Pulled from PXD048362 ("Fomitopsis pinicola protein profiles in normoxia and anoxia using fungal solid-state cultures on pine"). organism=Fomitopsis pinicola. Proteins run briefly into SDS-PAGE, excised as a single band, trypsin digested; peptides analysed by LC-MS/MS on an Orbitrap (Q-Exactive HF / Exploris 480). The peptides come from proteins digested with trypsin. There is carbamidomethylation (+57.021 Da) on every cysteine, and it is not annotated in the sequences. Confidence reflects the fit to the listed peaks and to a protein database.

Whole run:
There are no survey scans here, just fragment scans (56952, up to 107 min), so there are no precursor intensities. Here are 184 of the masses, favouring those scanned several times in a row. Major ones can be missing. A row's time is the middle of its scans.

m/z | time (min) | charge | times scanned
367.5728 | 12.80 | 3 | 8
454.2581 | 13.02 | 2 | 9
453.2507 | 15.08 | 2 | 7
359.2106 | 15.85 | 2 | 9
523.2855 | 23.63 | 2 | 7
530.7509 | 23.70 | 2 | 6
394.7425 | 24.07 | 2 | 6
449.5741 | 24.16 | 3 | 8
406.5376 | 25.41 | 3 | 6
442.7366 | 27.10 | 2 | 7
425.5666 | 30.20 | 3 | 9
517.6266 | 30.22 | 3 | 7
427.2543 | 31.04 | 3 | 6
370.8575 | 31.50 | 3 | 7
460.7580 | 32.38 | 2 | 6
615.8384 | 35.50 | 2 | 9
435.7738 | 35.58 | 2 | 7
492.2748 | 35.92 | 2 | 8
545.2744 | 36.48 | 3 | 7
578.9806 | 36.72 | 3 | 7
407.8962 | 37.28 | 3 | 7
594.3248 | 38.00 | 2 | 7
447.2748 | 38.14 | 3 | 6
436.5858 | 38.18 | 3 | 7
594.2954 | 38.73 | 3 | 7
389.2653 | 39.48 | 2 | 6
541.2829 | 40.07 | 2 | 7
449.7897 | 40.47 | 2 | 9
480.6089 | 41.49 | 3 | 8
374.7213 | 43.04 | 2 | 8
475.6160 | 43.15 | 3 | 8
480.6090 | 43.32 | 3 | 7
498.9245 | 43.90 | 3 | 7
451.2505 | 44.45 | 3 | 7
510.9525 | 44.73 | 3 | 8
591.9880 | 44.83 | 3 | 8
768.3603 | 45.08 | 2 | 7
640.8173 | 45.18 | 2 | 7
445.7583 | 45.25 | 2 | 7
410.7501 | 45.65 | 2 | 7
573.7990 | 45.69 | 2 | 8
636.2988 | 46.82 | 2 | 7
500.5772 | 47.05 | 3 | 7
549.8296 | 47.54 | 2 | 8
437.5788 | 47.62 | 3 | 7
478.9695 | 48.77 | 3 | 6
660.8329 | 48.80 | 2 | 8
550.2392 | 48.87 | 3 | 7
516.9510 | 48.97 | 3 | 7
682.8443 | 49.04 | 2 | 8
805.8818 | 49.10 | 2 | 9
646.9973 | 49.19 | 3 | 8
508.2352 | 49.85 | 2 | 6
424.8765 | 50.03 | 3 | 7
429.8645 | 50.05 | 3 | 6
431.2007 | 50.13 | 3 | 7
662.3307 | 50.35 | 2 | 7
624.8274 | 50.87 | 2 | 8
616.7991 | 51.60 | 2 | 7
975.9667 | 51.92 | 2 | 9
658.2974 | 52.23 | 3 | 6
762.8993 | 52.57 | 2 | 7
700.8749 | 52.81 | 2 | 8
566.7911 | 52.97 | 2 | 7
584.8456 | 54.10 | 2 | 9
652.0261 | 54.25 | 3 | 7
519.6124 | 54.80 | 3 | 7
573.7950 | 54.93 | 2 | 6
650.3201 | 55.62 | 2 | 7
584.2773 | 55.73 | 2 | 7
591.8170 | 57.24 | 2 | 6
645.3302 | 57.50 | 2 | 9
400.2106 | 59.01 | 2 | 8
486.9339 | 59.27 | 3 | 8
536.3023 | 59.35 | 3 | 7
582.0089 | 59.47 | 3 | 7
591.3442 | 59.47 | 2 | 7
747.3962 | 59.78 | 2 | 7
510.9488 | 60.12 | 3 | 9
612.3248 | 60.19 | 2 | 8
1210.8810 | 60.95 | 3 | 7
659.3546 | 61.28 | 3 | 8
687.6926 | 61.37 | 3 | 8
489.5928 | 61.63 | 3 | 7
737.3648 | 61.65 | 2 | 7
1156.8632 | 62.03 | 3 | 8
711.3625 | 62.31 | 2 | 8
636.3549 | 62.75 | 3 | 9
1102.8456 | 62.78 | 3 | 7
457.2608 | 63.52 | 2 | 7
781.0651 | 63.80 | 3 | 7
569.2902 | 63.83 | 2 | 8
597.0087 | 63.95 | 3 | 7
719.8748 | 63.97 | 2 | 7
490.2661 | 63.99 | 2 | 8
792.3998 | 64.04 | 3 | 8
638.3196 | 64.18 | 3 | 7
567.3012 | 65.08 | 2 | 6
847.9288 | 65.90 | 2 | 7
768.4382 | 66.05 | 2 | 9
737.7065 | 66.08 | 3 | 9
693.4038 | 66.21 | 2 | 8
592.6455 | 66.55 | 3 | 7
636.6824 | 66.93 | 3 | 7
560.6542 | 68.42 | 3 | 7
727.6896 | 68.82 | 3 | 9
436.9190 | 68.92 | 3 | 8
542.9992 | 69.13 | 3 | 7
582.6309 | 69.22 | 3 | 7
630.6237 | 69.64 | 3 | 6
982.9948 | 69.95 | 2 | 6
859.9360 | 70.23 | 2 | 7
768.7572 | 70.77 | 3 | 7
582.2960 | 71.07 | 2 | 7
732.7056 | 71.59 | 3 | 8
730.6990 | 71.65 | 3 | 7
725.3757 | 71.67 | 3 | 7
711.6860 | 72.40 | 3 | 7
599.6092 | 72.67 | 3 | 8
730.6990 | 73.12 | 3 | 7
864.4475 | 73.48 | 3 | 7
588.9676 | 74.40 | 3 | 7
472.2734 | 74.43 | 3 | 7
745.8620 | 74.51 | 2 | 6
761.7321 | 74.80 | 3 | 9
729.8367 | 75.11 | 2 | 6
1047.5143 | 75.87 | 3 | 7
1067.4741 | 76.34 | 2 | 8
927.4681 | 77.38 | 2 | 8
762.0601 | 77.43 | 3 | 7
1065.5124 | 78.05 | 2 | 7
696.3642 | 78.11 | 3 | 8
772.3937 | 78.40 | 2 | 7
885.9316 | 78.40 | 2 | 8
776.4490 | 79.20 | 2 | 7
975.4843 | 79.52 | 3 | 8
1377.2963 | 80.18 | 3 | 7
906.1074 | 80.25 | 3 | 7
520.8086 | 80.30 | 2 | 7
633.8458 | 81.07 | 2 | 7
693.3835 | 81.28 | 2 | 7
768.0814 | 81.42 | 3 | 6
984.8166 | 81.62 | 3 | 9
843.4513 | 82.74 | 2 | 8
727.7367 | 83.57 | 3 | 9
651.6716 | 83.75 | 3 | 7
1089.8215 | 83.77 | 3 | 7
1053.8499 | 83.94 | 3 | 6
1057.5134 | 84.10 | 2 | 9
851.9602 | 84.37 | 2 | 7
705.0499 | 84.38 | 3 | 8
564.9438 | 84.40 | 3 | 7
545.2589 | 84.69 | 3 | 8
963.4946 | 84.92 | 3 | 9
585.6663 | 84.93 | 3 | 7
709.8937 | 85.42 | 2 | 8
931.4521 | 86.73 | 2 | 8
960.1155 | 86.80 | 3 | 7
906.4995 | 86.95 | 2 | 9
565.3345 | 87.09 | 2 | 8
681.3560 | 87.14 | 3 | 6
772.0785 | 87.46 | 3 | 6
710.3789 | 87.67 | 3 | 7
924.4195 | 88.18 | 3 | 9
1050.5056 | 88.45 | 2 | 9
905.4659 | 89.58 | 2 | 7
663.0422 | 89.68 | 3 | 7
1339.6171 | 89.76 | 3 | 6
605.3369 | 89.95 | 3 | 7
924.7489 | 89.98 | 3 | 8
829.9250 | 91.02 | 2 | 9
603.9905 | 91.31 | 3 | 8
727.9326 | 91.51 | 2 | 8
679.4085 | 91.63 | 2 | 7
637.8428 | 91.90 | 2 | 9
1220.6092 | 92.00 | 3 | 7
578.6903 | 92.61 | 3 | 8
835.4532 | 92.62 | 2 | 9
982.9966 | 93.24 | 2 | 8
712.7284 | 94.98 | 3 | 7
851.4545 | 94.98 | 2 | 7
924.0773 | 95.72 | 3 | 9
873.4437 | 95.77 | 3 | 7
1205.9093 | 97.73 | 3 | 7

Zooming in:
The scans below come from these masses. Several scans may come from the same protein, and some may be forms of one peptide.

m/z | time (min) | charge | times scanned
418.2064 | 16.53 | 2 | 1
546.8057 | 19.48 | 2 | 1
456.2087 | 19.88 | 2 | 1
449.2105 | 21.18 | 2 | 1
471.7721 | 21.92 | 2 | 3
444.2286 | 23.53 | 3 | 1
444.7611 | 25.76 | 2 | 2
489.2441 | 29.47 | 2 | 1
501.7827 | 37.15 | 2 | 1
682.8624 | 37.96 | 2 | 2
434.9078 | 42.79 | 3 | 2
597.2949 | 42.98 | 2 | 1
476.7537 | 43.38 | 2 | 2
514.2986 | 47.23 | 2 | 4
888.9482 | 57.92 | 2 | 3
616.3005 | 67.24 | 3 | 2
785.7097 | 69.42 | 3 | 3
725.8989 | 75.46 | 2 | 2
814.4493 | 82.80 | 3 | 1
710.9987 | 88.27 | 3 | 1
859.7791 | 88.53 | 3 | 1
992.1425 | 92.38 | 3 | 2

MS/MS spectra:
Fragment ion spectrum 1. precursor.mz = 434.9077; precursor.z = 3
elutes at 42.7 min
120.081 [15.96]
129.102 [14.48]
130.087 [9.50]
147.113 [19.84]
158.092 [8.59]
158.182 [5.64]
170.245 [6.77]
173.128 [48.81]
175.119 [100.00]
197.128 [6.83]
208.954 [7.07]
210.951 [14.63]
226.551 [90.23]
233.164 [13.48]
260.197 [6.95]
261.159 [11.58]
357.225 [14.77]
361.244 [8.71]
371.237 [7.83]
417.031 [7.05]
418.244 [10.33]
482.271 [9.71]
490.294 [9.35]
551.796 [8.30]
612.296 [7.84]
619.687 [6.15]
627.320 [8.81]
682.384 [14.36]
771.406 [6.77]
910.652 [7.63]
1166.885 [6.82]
Labelled peaks:
  147.113 y1 +K
  260.197 y2 +I
  361.244 y3 +T
  551.796 y9(2+)
  357.225 b3 +SIR
  682.384 b6 +PLD
  129.102 y1-H2O
  130.087 y1-NH3
  173.128 a2
  482.271 internal-RPLD
Proposed peptide: SIRPLDMETIK [0.99]
From: Pyruvate dehydrogenase E1 component subunit beta (FOMPIDRAFT_1046783, S8EHS1, Fomitopsis schrenkii)

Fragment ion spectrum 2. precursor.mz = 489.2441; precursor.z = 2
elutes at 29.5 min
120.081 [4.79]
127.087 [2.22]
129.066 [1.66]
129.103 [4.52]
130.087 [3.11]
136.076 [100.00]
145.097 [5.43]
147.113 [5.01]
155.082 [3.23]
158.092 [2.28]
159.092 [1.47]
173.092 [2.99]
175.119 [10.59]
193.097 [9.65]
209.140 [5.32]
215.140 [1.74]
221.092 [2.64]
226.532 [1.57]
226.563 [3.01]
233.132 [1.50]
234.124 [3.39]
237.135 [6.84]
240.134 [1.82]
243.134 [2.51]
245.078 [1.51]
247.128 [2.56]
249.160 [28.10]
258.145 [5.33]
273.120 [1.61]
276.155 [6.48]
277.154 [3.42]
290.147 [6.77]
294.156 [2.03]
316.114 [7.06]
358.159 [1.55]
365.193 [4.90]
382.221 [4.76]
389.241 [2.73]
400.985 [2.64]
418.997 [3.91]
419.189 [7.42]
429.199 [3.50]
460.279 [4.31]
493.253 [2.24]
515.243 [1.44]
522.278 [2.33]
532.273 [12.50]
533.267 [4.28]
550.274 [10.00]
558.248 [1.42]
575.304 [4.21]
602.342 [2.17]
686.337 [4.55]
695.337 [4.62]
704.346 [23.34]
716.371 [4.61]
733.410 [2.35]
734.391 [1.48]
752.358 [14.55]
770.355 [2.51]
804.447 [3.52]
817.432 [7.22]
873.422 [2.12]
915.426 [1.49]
Labelled peaks:
  175.119 y1 +R
  716.371 y6
  158.092 y1-NH3
  234.124 a2
  120.081 imm. F
Proposed peptide: NFNVDNVR [0.60] / none of these [0.40]
From: CCT-theta (FOMPIDRAFT_1143744, S8FW55, Fomitopsis schrenkii), if the peptide is right
Likely co-fragmented peptide: HVGAQGYGYLEDR [z=3] - b2 237.135, y2 290.147, b3 294.156, b4 365.193, y3 419.189, b5 493.253, y4 532.273, b6 550.274, y5 695.337, y6 752.358, b8 770.355, y7 915.426

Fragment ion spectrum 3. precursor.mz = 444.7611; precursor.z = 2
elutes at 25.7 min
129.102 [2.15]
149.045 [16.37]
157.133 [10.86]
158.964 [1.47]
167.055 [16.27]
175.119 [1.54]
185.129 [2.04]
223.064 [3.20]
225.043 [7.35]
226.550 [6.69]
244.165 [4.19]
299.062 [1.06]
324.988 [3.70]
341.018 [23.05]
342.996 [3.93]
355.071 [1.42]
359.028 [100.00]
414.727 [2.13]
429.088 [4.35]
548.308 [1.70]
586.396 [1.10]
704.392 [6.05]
Labelled peaks:
  548.308 y5
  704.392 y7 +GV
  185.129 b2 +AI
  129.102 y1-H2O
  157.133 a2
Proposed peptide: AIGVSNLSK [0.90]
From: NADP-dependent oxidoreductase domain-containing protein (FOMPIDRAFT_1022984, S8FVE3, Fomitopsis schrenkii)

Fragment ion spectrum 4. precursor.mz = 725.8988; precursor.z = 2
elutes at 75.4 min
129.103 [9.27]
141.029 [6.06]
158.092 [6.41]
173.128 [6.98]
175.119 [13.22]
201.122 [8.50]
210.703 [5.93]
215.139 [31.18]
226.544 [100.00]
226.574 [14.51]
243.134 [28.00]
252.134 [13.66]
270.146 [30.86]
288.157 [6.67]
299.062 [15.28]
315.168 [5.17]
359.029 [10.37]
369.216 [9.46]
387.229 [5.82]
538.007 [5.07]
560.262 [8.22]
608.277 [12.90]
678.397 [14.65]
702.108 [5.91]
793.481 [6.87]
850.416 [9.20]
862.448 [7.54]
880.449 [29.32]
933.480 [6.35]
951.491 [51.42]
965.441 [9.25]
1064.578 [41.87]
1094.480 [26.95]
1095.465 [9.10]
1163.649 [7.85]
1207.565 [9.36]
Labelled peaks:
  175.119 y1 +R
  678.397 y6
  880.449 y8 +SD
  951.491 y9 +A
  1064.578 y10 +I
  1163.649 y11 +V
  288.157 b3 +VST
  387.229 b4 +V
  158.092 y1-NH3
  862.448 y8-H2O
  933.480 y9-H2O
  270.146 b3-H2O
  369.216 b4-H2O
Proposed peptide: VSTVIASDVFGSIR [0.90]
From: Pre-mRNA-splicing factor RSE1 (FOMPIDRAFT_95487, S8EML1, Fomitopsis schrenkii)
Likely co-fragmented peptide: ELIEDLESMSQR [z=2] - b2 243.134, y7 850.416, y8 965.441, y9 1094.480, y10 1207.565

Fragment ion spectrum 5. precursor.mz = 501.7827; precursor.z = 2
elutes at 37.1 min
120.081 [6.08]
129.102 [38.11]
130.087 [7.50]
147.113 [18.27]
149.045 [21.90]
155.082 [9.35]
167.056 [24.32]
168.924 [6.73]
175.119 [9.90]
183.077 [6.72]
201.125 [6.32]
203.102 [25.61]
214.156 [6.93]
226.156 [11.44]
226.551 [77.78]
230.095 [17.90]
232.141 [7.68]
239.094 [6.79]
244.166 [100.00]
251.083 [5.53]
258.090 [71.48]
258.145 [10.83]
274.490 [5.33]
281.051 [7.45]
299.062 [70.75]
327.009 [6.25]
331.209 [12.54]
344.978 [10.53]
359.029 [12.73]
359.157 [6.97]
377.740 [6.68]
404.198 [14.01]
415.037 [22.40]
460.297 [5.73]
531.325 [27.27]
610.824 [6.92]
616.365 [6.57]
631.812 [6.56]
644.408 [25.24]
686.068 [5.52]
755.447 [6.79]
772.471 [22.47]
Labelled peaks:
  175.119 y1 +R
  232.141 y2 +G
  331.209 y3 +V
  531.325 y5 +SL
  644.408 y6 +L
  772.471 y7 +Q
  359.157 b3 +TEQ
  755.447 y7-NH3
  203.102 a2
Proposed peptide: TEQLSLVGR [0.99]
From: Pre-mRNA-splicing factor RSE1 (FOMPIDRAFT_95487, S8EML1, Fomitopsis schrenkii)

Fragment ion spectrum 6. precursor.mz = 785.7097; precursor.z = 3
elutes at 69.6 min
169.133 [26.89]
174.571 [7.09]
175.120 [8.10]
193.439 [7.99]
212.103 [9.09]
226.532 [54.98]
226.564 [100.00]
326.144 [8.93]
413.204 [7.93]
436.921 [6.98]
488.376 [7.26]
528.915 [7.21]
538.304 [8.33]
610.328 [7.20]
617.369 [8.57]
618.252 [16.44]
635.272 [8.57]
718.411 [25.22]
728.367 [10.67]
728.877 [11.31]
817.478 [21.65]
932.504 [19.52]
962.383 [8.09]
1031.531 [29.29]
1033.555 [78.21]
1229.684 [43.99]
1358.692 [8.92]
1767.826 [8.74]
Labelled peaks: none made
Proposed peptide: no reliable match

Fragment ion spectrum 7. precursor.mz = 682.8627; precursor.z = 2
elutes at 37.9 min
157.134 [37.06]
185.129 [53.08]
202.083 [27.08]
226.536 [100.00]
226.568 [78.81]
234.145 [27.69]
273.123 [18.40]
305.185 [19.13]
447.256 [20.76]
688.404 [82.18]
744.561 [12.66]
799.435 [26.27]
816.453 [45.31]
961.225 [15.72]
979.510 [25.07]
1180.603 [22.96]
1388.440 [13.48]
Labelled peaks:
  234.145 y2 +SK
  305.185 y3 +A
  447.256 y5 +AA
  688.404 y8 +GAL
  816.453 y9 +Q
  979.510 y10 +Y
  1180.603 y12 +SN
  185.129 b2 +IA
  799.435 y9-NH3
  157.134 a2
  202.083 internal-SN
Proposed peptide: IASNYQGALAAASK [0.99]
From: NADP-dependent oxidoreductase domain-containing protein (FOMPIDRAFT_1022984, S8FVE3, Fomitopsis schrenkii)

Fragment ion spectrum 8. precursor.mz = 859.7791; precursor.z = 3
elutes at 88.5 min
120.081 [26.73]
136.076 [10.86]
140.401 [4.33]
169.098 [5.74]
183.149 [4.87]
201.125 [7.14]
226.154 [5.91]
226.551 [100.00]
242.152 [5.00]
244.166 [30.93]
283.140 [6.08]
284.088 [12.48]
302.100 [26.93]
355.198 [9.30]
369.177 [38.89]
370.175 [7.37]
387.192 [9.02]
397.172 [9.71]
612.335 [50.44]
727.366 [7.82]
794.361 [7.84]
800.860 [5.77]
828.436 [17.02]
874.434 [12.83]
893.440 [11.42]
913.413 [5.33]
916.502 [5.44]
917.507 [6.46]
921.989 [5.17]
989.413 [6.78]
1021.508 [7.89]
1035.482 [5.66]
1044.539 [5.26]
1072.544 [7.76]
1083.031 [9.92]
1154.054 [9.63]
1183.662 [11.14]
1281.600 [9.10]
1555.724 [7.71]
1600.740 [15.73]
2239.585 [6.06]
Labelled peaks:
  916.502 y8
  1183.662 y11 +PGI
  1021.508 y19(2+)
  794.361 b7
  893.440 b8 +V
  1281.600 b12
Proposed peptide: HGLEVEEVVSSDLPGIPNAVWTTK [0.90]
From: Pre-mRNA-splicing factor RSE1 (FOMPIDRAFT_95487, S8EML1, Fomitopsis schrenkii)
Likely co-fragmented peptide: EGDILQVSHPYGDFFFDPAAEPK [z=3] - y2 244.166, b3 302.100, y6 612.335, y7 727.366, y8 874.434, y14 1600.740

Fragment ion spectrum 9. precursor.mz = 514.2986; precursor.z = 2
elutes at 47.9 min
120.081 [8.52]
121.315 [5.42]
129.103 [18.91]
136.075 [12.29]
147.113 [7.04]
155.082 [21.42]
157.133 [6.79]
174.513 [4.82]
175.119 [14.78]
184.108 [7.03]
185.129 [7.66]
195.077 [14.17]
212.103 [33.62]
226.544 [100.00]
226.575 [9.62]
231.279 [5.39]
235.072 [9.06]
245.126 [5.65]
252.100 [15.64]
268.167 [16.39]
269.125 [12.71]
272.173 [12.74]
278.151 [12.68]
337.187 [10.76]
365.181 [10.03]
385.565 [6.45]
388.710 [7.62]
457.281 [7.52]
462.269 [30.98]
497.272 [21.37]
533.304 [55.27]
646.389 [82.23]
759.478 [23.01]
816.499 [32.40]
Labelled peaks:
  175.119 y1 +R
  462.269 y4 +LSS
  533.304 y5 +A
  646.389 y6 +L
  759.478 y7 +I
  816.499 y8 +G
  457.281 y9(2+) +P
  212.103 b2 +NP
  269.125 b3 +G
  245.126 y2-NH3
  195.077 b2-NH3
  252.100 b3-NH3
  365.181 b4-NH3
  184.108 a2
  155.082 internal-PG
  157.133 internal-LA-CO
  185.129 internal-LA
  268.167 internal-PGI
Proposed peptide: NPGILALSSR [0.99]
From: Pre-mRNA-splicing factor RSE1 (FOMPIDRAFT_95487, S8EML1, Fomitopsis schrenkii)

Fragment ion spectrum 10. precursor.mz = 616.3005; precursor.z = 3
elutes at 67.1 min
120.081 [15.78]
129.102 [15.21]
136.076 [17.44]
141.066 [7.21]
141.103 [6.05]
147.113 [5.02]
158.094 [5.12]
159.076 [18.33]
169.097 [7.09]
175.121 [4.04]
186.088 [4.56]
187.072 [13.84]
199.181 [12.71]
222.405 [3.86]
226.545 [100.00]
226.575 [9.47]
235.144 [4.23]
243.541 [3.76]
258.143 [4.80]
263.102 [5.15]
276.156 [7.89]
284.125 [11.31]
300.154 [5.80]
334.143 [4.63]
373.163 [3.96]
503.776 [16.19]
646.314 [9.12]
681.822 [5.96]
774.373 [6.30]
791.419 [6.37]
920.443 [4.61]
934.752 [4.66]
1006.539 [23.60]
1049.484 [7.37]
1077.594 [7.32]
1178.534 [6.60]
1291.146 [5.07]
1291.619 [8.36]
Labelled peaks:
  147.113 y1 +K
  276.156 y2 +E
  791.419 y6
  920.443 y7 +E
  1049.484 y8 +E
  1178.534 y9 +E
  1291.619 y10 +L
  646.314 y10(2+)
  681.822 y11(2+) +A
  774.373 y13(2+) +NA
  187.072 b2 +DA
  300.154 b3 +L
  129.102 y1-H2O
  258.143 y2-H2O
  159.076 a2
Proposed peptide: DALNAALEEEMLRDEK [0.99]
From: Pyruvate dehydrogenase E1 component subunit beta (FOMPIDRAFT_1046783, S8EHS1, Fomitopsis schrenkii)

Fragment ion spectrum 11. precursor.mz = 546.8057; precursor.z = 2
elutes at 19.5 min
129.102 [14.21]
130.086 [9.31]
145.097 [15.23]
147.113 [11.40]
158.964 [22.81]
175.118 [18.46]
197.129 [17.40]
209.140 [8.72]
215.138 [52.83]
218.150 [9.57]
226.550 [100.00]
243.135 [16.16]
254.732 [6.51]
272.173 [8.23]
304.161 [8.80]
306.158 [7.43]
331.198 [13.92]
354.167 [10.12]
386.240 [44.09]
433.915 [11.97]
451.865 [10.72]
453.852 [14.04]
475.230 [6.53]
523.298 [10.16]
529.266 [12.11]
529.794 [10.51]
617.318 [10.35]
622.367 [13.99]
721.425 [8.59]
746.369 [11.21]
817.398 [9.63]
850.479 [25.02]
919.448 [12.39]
Labelled peaks:
  147.113 y1 +K
  218.150 y2 +A
  386.240 y4 +PA
  523.298 y5 +H
  622.367 y6 +V
  850.479 y8 +EV
  243.135 b2 +EI
  129.102 y1-H2O
  130.086 y1-NH3
  354.167 b3-H2O
  215.138 a2
  306.158 internal-HPA
Proposed peptide: EIEVVHPAAK [0.99]
From: CCT-theta (FOMPIDRAFT_1143744, S8FW55, Fomitopsis schrenkii)

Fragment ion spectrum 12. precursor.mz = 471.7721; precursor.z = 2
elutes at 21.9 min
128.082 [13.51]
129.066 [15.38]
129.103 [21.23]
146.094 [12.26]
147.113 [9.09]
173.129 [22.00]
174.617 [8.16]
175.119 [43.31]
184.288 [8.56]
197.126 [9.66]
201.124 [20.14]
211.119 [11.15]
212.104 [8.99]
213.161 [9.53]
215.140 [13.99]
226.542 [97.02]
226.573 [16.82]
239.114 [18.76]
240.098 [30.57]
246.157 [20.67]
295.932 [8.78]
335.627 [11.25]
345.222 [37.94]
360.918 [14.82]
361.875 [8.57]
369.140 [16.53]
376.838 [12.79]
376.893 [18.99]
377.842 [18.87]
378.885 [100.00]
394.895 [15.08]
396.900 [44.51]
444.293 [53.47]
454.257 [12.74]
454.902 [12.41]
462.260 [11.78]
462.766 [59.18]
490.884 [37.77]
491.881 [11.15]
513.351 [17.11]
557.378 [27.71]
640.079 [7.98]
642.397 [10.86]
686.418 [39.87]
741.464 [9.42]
Labelled peaks:
  175.119 y1 +R
  246.157 y2 +A
  345.222 y3 +V
  444.293 y4 +V
  557.378 y5 +I
  686.418 y6 +E
  239.114 b2-H2O
  240.098 b2-NH3
  369.140 b3-NH3
  462.766 p-H2O(2+)
Proposed peptide: QQEIVVAR [0.99]
From: Pre-mRNA-splicing factor RSE1 (FOMPIDRAFT_95487, S8EML1, Fomitopsis schrenkii)

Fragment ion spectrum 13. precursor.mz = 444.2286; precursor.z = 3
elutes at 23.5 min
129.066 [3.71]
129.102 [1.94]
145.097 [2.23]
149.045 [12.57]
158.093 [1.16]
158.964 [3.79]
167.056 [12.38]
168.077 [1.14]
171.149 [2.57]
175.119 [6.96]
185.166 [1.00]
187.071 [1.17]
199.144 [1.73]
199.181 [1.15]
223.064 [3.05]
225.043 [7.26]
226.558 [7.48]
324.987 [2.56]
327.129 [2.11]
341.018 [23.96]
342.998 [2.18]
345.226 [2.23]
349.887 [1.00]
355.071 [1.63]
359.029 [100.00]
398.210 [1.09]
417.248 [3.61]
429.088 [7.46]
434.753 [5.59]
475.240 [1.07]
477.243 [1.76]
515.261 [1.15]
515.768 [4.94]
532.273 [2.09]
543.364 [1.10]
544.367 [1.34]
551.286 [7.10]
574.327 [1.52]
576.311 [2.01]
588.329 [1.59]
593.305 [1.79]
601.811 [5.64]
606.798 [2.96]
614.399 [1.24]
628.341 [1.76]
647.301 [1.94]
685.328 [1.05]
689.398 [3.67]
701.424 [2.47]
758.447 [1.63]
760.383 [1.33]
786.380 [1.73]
Labelled peaks:
  175.119 y1 +R
  417.248 y3 +LE
  532.273 y4 +D
  647.301 y5 +D
  760.383 y6 +L
  515.768 y8(2+) +NR
  551.286 y9(2+) +A
  601.811 y10(2+) +T
  129.066 b2 +GA
  158.093 y1-NH3
Proposed peptide: GATANRLDDLER [0.90]
From: CCT-theta (FOMPIDRAFT_1143744, S8FW55, Fomitopsis schrenkii)
Likely co-fragmented peptide: QGSAVVGLR [z=2] - y3 345.226, y5 543.364, y6 614.399, y8 758.447

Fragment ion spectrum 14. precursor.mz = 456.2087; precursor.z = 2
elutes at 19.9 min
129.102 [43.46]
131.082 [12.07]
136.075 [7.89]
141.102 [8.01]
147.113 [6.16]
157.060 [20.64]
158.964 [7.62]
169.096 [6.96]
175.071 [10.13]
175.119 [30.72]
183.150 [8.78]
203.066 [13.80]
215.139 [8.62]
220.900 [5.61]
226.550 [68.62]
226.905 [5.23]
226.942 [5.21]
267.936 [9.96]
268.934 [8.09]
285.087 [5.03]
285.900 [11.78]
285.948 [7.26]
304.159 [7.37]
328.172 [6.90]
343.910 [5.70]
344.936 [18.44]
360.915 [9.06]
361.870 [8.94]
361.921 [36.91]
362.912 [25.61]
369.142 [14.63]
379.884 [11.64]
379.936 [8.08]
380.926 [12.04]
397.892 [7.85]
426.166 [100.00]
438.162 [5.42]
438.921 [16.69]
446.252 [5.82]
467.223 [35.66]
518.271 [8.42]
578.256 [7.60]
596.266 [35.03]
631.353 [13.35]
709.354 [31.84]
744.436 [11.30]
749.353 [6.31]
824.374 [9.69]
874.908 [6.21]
Labelled peaks:
  175.119 y1 +R
  304.159 y2 +E
  467.223 y3 +Y
  596.266 y4 +E
  709.354 y5 +L
  824.374 y6 +D
  203.066 b2 +SD
  578.256 y4-H2O
  175.071 a2
  136.075 imm. Y
Proposed peptide: SDLEYER [0.99]
From: Ras protein (DAEQUDRAFT_808188, A0A165TJ51, Daedalea quercina)

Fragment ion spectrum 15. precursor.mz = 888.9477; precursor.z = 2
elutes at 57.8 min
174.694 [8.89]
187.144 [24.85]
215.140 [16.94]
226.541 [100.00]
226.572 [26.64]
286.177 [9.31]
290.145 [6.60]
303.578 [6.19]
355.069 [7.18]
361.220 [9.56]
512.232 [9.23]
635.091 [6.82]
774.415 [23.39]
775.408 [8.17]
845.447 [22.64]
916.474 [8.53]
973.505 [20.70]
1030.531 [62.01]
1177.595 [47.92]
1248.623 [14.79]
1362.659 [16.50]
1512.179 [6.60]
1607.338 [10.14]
Labelled peaks:
  361.220 y3 +VSR
  774.415 y7
  845.447 y8 +A
  916.474 y9 +A
  973.505 y10 +G
  1030.531 y11 +G
  1177.595 y12 +F
  1248.623 y13 +A
  1362.659 y14 +N
  215.140 b2 +TL
  286.177 b3 +A
  512.232 b5-NH3
  187.144 a2
Proposed peptide: TLAENAFGGAAGNEIVSR [0.99]
From: CCT-theta (FOMPIDRAFT_1143744, S8FW55, Fomitopsis schrenkii)

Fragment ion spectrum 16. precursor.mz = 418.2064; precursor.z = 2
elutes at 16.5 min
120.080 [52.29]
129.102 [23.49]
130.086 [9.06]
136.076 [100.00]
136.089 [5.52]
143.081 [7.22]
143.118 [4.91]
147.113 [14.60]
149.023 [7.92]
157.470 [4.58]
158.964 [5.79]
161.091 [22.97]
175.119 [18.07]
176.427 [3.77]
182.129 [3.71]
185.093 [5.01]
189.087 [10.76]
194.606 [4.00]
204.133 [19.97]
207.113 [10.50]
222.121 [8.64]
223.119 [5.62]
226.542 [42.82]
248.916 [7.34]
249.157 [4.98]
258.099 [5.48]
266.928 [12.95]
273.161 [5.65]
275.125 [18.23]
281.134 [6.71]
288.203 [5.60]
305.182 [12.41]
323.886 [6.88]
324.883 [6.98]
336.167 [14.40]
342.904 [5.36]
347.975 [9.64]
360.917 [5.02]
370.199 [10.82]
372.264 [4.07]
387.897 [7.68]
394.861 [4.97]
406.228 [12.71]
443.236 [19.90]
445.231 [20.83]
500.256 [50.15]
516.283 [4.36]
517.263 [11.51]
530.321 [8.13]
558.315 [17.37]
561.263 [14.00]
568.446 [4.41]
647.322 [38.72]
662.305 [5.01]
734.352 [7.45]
Labelled peaks:
  175.119 y1 +R
  443.236 y4 +PNG
  222.121 y4(2+)
  500.256 y5 +G
  647.322 y6 +F
  734.352 y7 +S
  189.087 b2 +TS
  161.091 a2
  120.080 imm. F
Proposed peptide: TSFGPNGR [0.99]
From: CCT-theta (FOMPIDRAFT_1143744, S8FW55, Fomitopsis schrenkii)
Likely co-fragmented peptide: HHLGLYQTTGK [z=3] - y1 147.113, y2 204.133, b2 275.125, y3 305.182, y4 406.228, b4 445.231, b5 558.315

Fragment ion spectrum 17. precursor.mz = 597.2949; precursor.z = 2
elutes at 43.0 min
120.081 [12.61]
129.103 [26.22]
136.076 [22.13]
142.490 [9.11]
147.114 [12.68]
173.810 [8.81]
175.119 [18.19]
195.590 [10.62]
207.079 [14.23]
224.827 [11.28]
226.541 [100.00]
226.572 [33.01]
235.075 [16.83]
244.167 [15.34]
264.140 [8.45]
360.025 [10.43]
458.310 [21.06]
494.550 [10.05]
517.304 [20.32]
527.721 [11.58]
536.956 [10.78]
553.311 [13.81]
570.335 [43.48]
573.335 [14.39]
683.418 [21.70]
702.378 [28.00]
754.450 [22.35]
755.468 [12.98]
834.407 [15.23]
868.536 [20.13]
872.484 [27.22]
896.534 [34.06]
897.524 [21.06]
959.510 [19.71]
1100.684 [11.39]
Labelled peaks:
  175.119 y1 +R
  458.310 y4 +AVL
  573.335 y5 +D
  702.378 y6 +E
  872.484 y8 +GI
  959.510 y9 +S
  235.075 b2 +M(ox)S
  207.079 a2
Proposed peptide: M(ox)SSGIEDAVLR [0.99]
From: CCT-theta (FOMPIDRAFT_1143744, S8FW55, Fomitopsis schrenkii)

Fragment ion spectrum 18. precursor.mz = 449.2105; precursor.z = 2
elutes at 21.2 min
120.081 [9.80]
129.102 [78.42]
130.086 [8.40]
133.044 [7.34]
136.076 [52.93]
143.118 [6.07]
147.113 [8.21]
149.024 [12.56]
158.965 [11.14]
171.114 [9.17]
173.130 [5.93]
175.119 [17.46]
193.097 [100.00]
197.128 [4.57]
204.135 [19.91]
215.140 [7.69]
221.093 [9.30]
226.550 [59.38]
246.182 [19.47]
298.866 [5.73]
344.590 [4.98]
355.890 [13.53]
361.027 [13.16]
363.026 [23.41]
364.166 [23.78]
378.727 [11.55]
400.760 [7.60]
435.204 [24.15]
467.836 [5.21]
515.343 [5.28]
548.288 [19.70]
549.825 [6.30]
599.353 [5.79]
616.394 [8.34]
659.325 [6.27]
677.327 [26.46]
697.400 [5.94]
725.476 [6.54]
Labelled peaks:
  147.113 y1 +K
  204.135 y2 +G
  364.166 y3 +C
  435.204 y4 +A
  548.288 y5 +L
  677.327 y6 +E
  221.093 b2 +GY
  129.102 y1-H2O
  130.086 y1-NH3
  659.325 y6-H2O
  193.097 a2
  133.044 imm. C(cam)
  136.076 imm. Y
Proposed peptide: GYELACGK [0.99]
From: CCT-theta (FOMPIDRAFT_1143744, S8FW55, Fomitopsis schrenkii)

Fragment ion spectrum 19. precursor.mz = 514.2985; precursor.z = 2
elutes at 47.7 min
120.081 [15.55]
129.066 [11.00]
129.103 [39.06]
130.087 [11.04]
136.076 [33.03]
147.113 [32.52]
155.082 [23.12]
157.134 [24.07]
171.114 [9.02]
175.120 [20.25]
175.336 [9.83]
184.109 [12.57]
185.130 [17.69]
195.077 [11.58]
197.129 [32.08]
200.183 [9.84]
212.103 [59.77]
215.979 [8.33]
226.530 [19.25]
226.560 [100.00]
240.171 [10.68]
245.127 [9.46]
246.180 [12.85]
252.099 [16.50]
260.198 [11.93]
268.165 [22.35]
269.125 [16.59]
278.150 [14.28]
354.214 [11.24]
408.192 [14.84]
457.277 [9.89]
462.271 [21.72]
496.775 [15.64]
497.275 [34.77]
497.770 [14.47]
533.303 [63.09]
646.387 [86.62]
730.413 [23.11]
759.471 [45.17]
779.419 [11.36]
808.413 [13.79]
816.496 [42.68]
Same precursor as scan 9 and at about the same time. Recurring here: scan 9's b3, y1, y4, y5, y6, y7, y8 and y9(2+).
Labelled peaks:
  175.120 y1 +R
  462.271 y4 +LSS
  533.303 y5 +A
  646.387 y6 +L
  759.471 y7 +I
  816.496 y8 +G
  457.277 y9(2+) +P
  212.103 b2 +NP
  269.125 b3 +G
  245.127 y2-NH3
  195.077 b2-NH3
  252.099 b3-NH3
  184.109 a2
  155.082 internal-PG
  157.134 internal-LA-CO
  171.114 internal-GI
  185.130 internal-LA
  268.165 internal-PGI
Proposed peptide: NPGILALSSR [0.99]
From: Pre-mRNA-splicing factor RSE1 (FOMPIDRAFT_95487, S8EML1, Fomitopsis schrenkii)

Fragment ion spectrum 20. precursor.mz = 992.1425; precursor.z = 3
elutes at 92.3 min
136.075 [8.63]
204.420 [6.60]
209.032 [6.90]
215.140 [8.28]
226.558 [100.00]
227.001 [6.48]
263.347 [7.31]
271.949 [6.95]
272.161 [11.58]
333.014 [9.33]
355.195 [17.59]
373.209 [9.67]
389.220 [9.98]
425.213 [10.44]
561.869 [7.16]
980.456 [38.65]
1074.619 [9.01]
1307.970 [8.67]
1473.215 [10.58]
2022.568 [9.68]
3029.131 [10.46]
Labelled peaks:
  425.213 y3 +SYR
  980.456 y8
  272.161 b3 +SAL
  373.209 b4 +T
  355.195 b4-H2O
  389.220 internal-IQF
  136.075 imm. Y
Proposed peptide: SALTIQFIQSHFVDEYDPTIEDSYR [0.60] / none of these [0.40]
From: Ras protein (DAEQUDRAFT_808188, A0A165TJ51, Daedalea quercina), if the peptide is right

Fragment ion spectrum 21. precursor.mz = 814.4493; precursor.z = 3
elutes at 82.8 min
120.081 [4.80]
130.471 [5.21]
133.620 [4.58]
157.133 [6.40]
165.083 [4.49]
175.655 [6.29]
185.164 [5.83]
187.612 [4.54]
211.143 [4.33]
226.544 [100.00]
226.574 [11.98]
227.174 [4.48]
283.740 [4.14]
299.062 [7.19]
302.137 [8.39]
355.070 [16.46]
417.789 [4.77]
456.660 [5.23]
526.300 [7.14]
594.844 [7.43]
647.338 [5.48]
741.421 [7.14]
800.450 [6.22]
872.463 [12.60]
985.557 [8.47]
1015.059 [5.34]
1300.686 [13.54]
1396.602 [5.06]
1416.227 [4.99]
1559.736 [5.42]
Labelled peaks:
  526.300 y6
  741.421 y8 +SK
  872.463 y9 +M
  985.557 y10 +I
  1300.686 y13 +DSI
  800.450 y16(2+) +LSV
  157.133 a2
  302.137 internal-ATE
Proposed peptide: LATEAAVSVLSVDSIIMSKPAGGPK [0.90]
From: CCT-theta (FOMPIDRAFT_1143744, S8FW55, Fomitopsis schrenkii)

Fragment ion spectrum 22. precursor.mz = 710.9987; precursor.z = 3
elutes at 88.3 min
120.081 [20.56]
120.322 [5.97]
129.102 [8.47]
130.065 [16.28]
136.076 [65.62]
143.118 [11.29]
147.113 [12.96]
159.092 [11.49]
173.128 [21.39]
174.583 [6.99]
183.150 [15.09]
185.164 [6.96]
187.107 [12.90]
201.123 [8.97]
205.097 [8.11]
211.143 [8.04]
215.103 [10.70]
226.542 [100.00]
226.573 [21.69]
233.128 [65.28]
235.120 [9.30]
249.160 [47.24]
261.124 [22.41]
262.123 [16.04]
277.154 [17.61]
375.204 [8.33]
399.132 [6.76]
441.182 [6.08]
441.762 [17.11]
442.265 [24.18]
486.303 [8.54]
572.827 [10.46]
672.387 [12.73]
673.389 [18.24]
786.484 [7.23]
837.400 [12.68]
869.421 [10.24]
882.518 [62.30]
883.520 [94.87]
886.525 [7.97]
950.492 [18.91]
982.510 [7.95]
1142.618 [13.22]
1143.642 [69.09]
Labelled peaks: none made
Proposed peptide: unassigned

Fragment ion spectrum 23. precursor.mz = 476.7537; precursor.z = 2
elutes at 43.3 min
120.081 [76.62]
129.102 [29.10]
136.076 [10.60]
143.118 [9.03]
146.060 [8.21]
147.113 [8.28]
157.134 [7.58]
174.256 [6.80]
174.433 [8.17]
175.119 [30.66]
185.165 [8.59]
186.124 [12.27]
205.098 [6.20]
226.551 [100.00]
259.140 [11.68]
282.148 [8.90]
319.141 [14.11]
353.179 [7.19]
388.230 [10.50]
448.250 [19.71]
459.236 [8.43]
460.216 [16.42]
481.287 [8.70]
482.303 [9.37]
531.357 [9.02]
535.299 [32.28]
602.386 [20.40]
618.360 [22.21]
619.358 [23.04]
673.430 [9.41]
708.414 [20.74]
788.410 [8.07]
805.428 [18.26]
Labelled peaks:
  175.119 y1 +R
  388.230 y3 +VN
  535.299 y4 +F
  805.428 y7 +GNV
  205.098 b2 +FG
  319.141 b3 +N
  788.410 y7-NH3
  120.081 imm. F
Proposed peptide: FGNVFVNR [0.99]
From: Pre-mRNA-splicing factor RSE1 (FOMPIDRAFT_95487, S8EML1, Fomitopsis schrenkii)
Likely co-fragmented peptide: GVRPAINVGLSVSR [z=3] - y4 448.250, b5 481.287, y6 618.360, b7 708.414

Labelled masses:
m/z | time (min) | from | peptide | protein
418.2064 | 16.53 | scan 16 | TSFGPNGR | CCT-theta (S8FW55)
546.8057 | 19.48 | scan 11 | EIEVVHPAAK | CCT-theta (S8FW55)
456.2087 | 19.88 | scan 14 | SDLEYER | Ras protein (A0A165TJ51)
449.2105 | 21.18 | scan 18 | GYELACGK | CCT-theta (S8FW55)
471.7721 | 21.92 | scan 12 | QQEIVVAR | Pre-mRNA-splicing factor RSE1 (S8EML1)
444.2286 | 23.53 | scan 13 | GATANRLDDLER | CCT-theta (S8FW55)
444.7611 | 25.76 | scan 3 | AIGVSNLSK | NADP-dependent oxidoreductase domain-containing protein (S8FVE3)
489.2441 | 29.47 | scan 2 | NFNVDNVR (uncertain) | CCT-theta (S8FW55), if the peptide is right
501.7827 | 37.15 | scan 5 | TEQLSLVGR | Pre-mRNA-splicing factor RSE1 (S8EML1)
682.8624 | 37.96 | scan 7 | IASNYQGALAAASK | NADP-dependent oxidoreductase domain-containing protein (S8FVE3)
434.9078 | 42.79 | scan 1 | SIRPLDMETIK | Pyruvate dehydrogenase E1 component subunit beta (S8EHS1)
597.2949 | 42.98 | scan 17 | M(ox)SSGIEDAVLR | CCT-theta (S8FW55)
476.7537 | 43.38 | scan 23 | FGNVFVNR | Pre-mRNA-splicing factor RSE1 (S8EML1)
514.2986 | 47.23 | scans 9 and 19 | NPGILALSSR | Pre-mRNA-splicing factor RSE1 (S8EML1)
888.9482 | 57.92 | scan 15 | TLAENAFGGAAGNEIVSR | CCT-theta (S8FW55)
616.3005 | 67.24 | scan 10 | DALNAALEEEMLRDEK | Pyruvate dehydrogenase E1 component subunit beta (S8EHS1)
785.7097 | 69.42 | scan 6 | no label | -
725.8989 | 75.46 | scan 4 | VSTVIASDVFGSIR | Pre-mRNA-splicing factor RSE1 (S8EML1)
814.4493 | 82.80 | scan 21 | LATEAAVSVLSVDSIIMSKPAGGPK | CCT-theta (S8FW55)
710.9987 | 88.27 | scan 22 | no label | -
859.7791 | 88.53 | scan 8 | HGLEVEEVVSSDLPGIPNAVWTTK | Pre-mRNA-splicing factor RSE1 (S8EML1)
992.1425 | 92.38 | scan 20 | SALTIQFIQSHFVDEYDPTIEDSYR (uncertain) | Ras protein (A0A165TJ51), if the peptide is right

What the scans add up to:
- Scans 1 and 10: 2 peptides of Pyruvate dehydrogenase E1 component subunit beta (FOMPIDRAFT_1046783, S8EHS1, Fomitopsis schrenkii). These scans cover residues 46-61 and 279-289 of its 370 residues.
- Scans 3 and 7: 2 peptides of NADP-dependent oxidoreductase domain-containing protein (FOMPIDRAFT_1022984, S8FVE3, Fomitopsis schrenkii). These scans cover residues 155-163 and 260-273 of its 313 residues.
- Scans 4, 5, 8, 9, 12, 19 and 23: 6 peptides of Pre-mRNA-splicing factor RSE1 (FOMPIDRAFT_95487, S8EML1, Fomitopsis schrenkii). These scans cover residues 27-34, 50-63, 455-478, 718-727, 1045-1052 and 1145-1153 of its 1213 residues.
- Scans 11, 13, 15, 16, 17, 18 and 21: 7 peptides of CCT-theta (FOMPIDRAFT_1143744, S8FW55, Fomitopsis schrenkii). These scans cover residues 20-30, 44-51, 74-83, 130-137, 391-402, 463-480 and 525-549 of its 561 residues. Scan 2 may belong here too.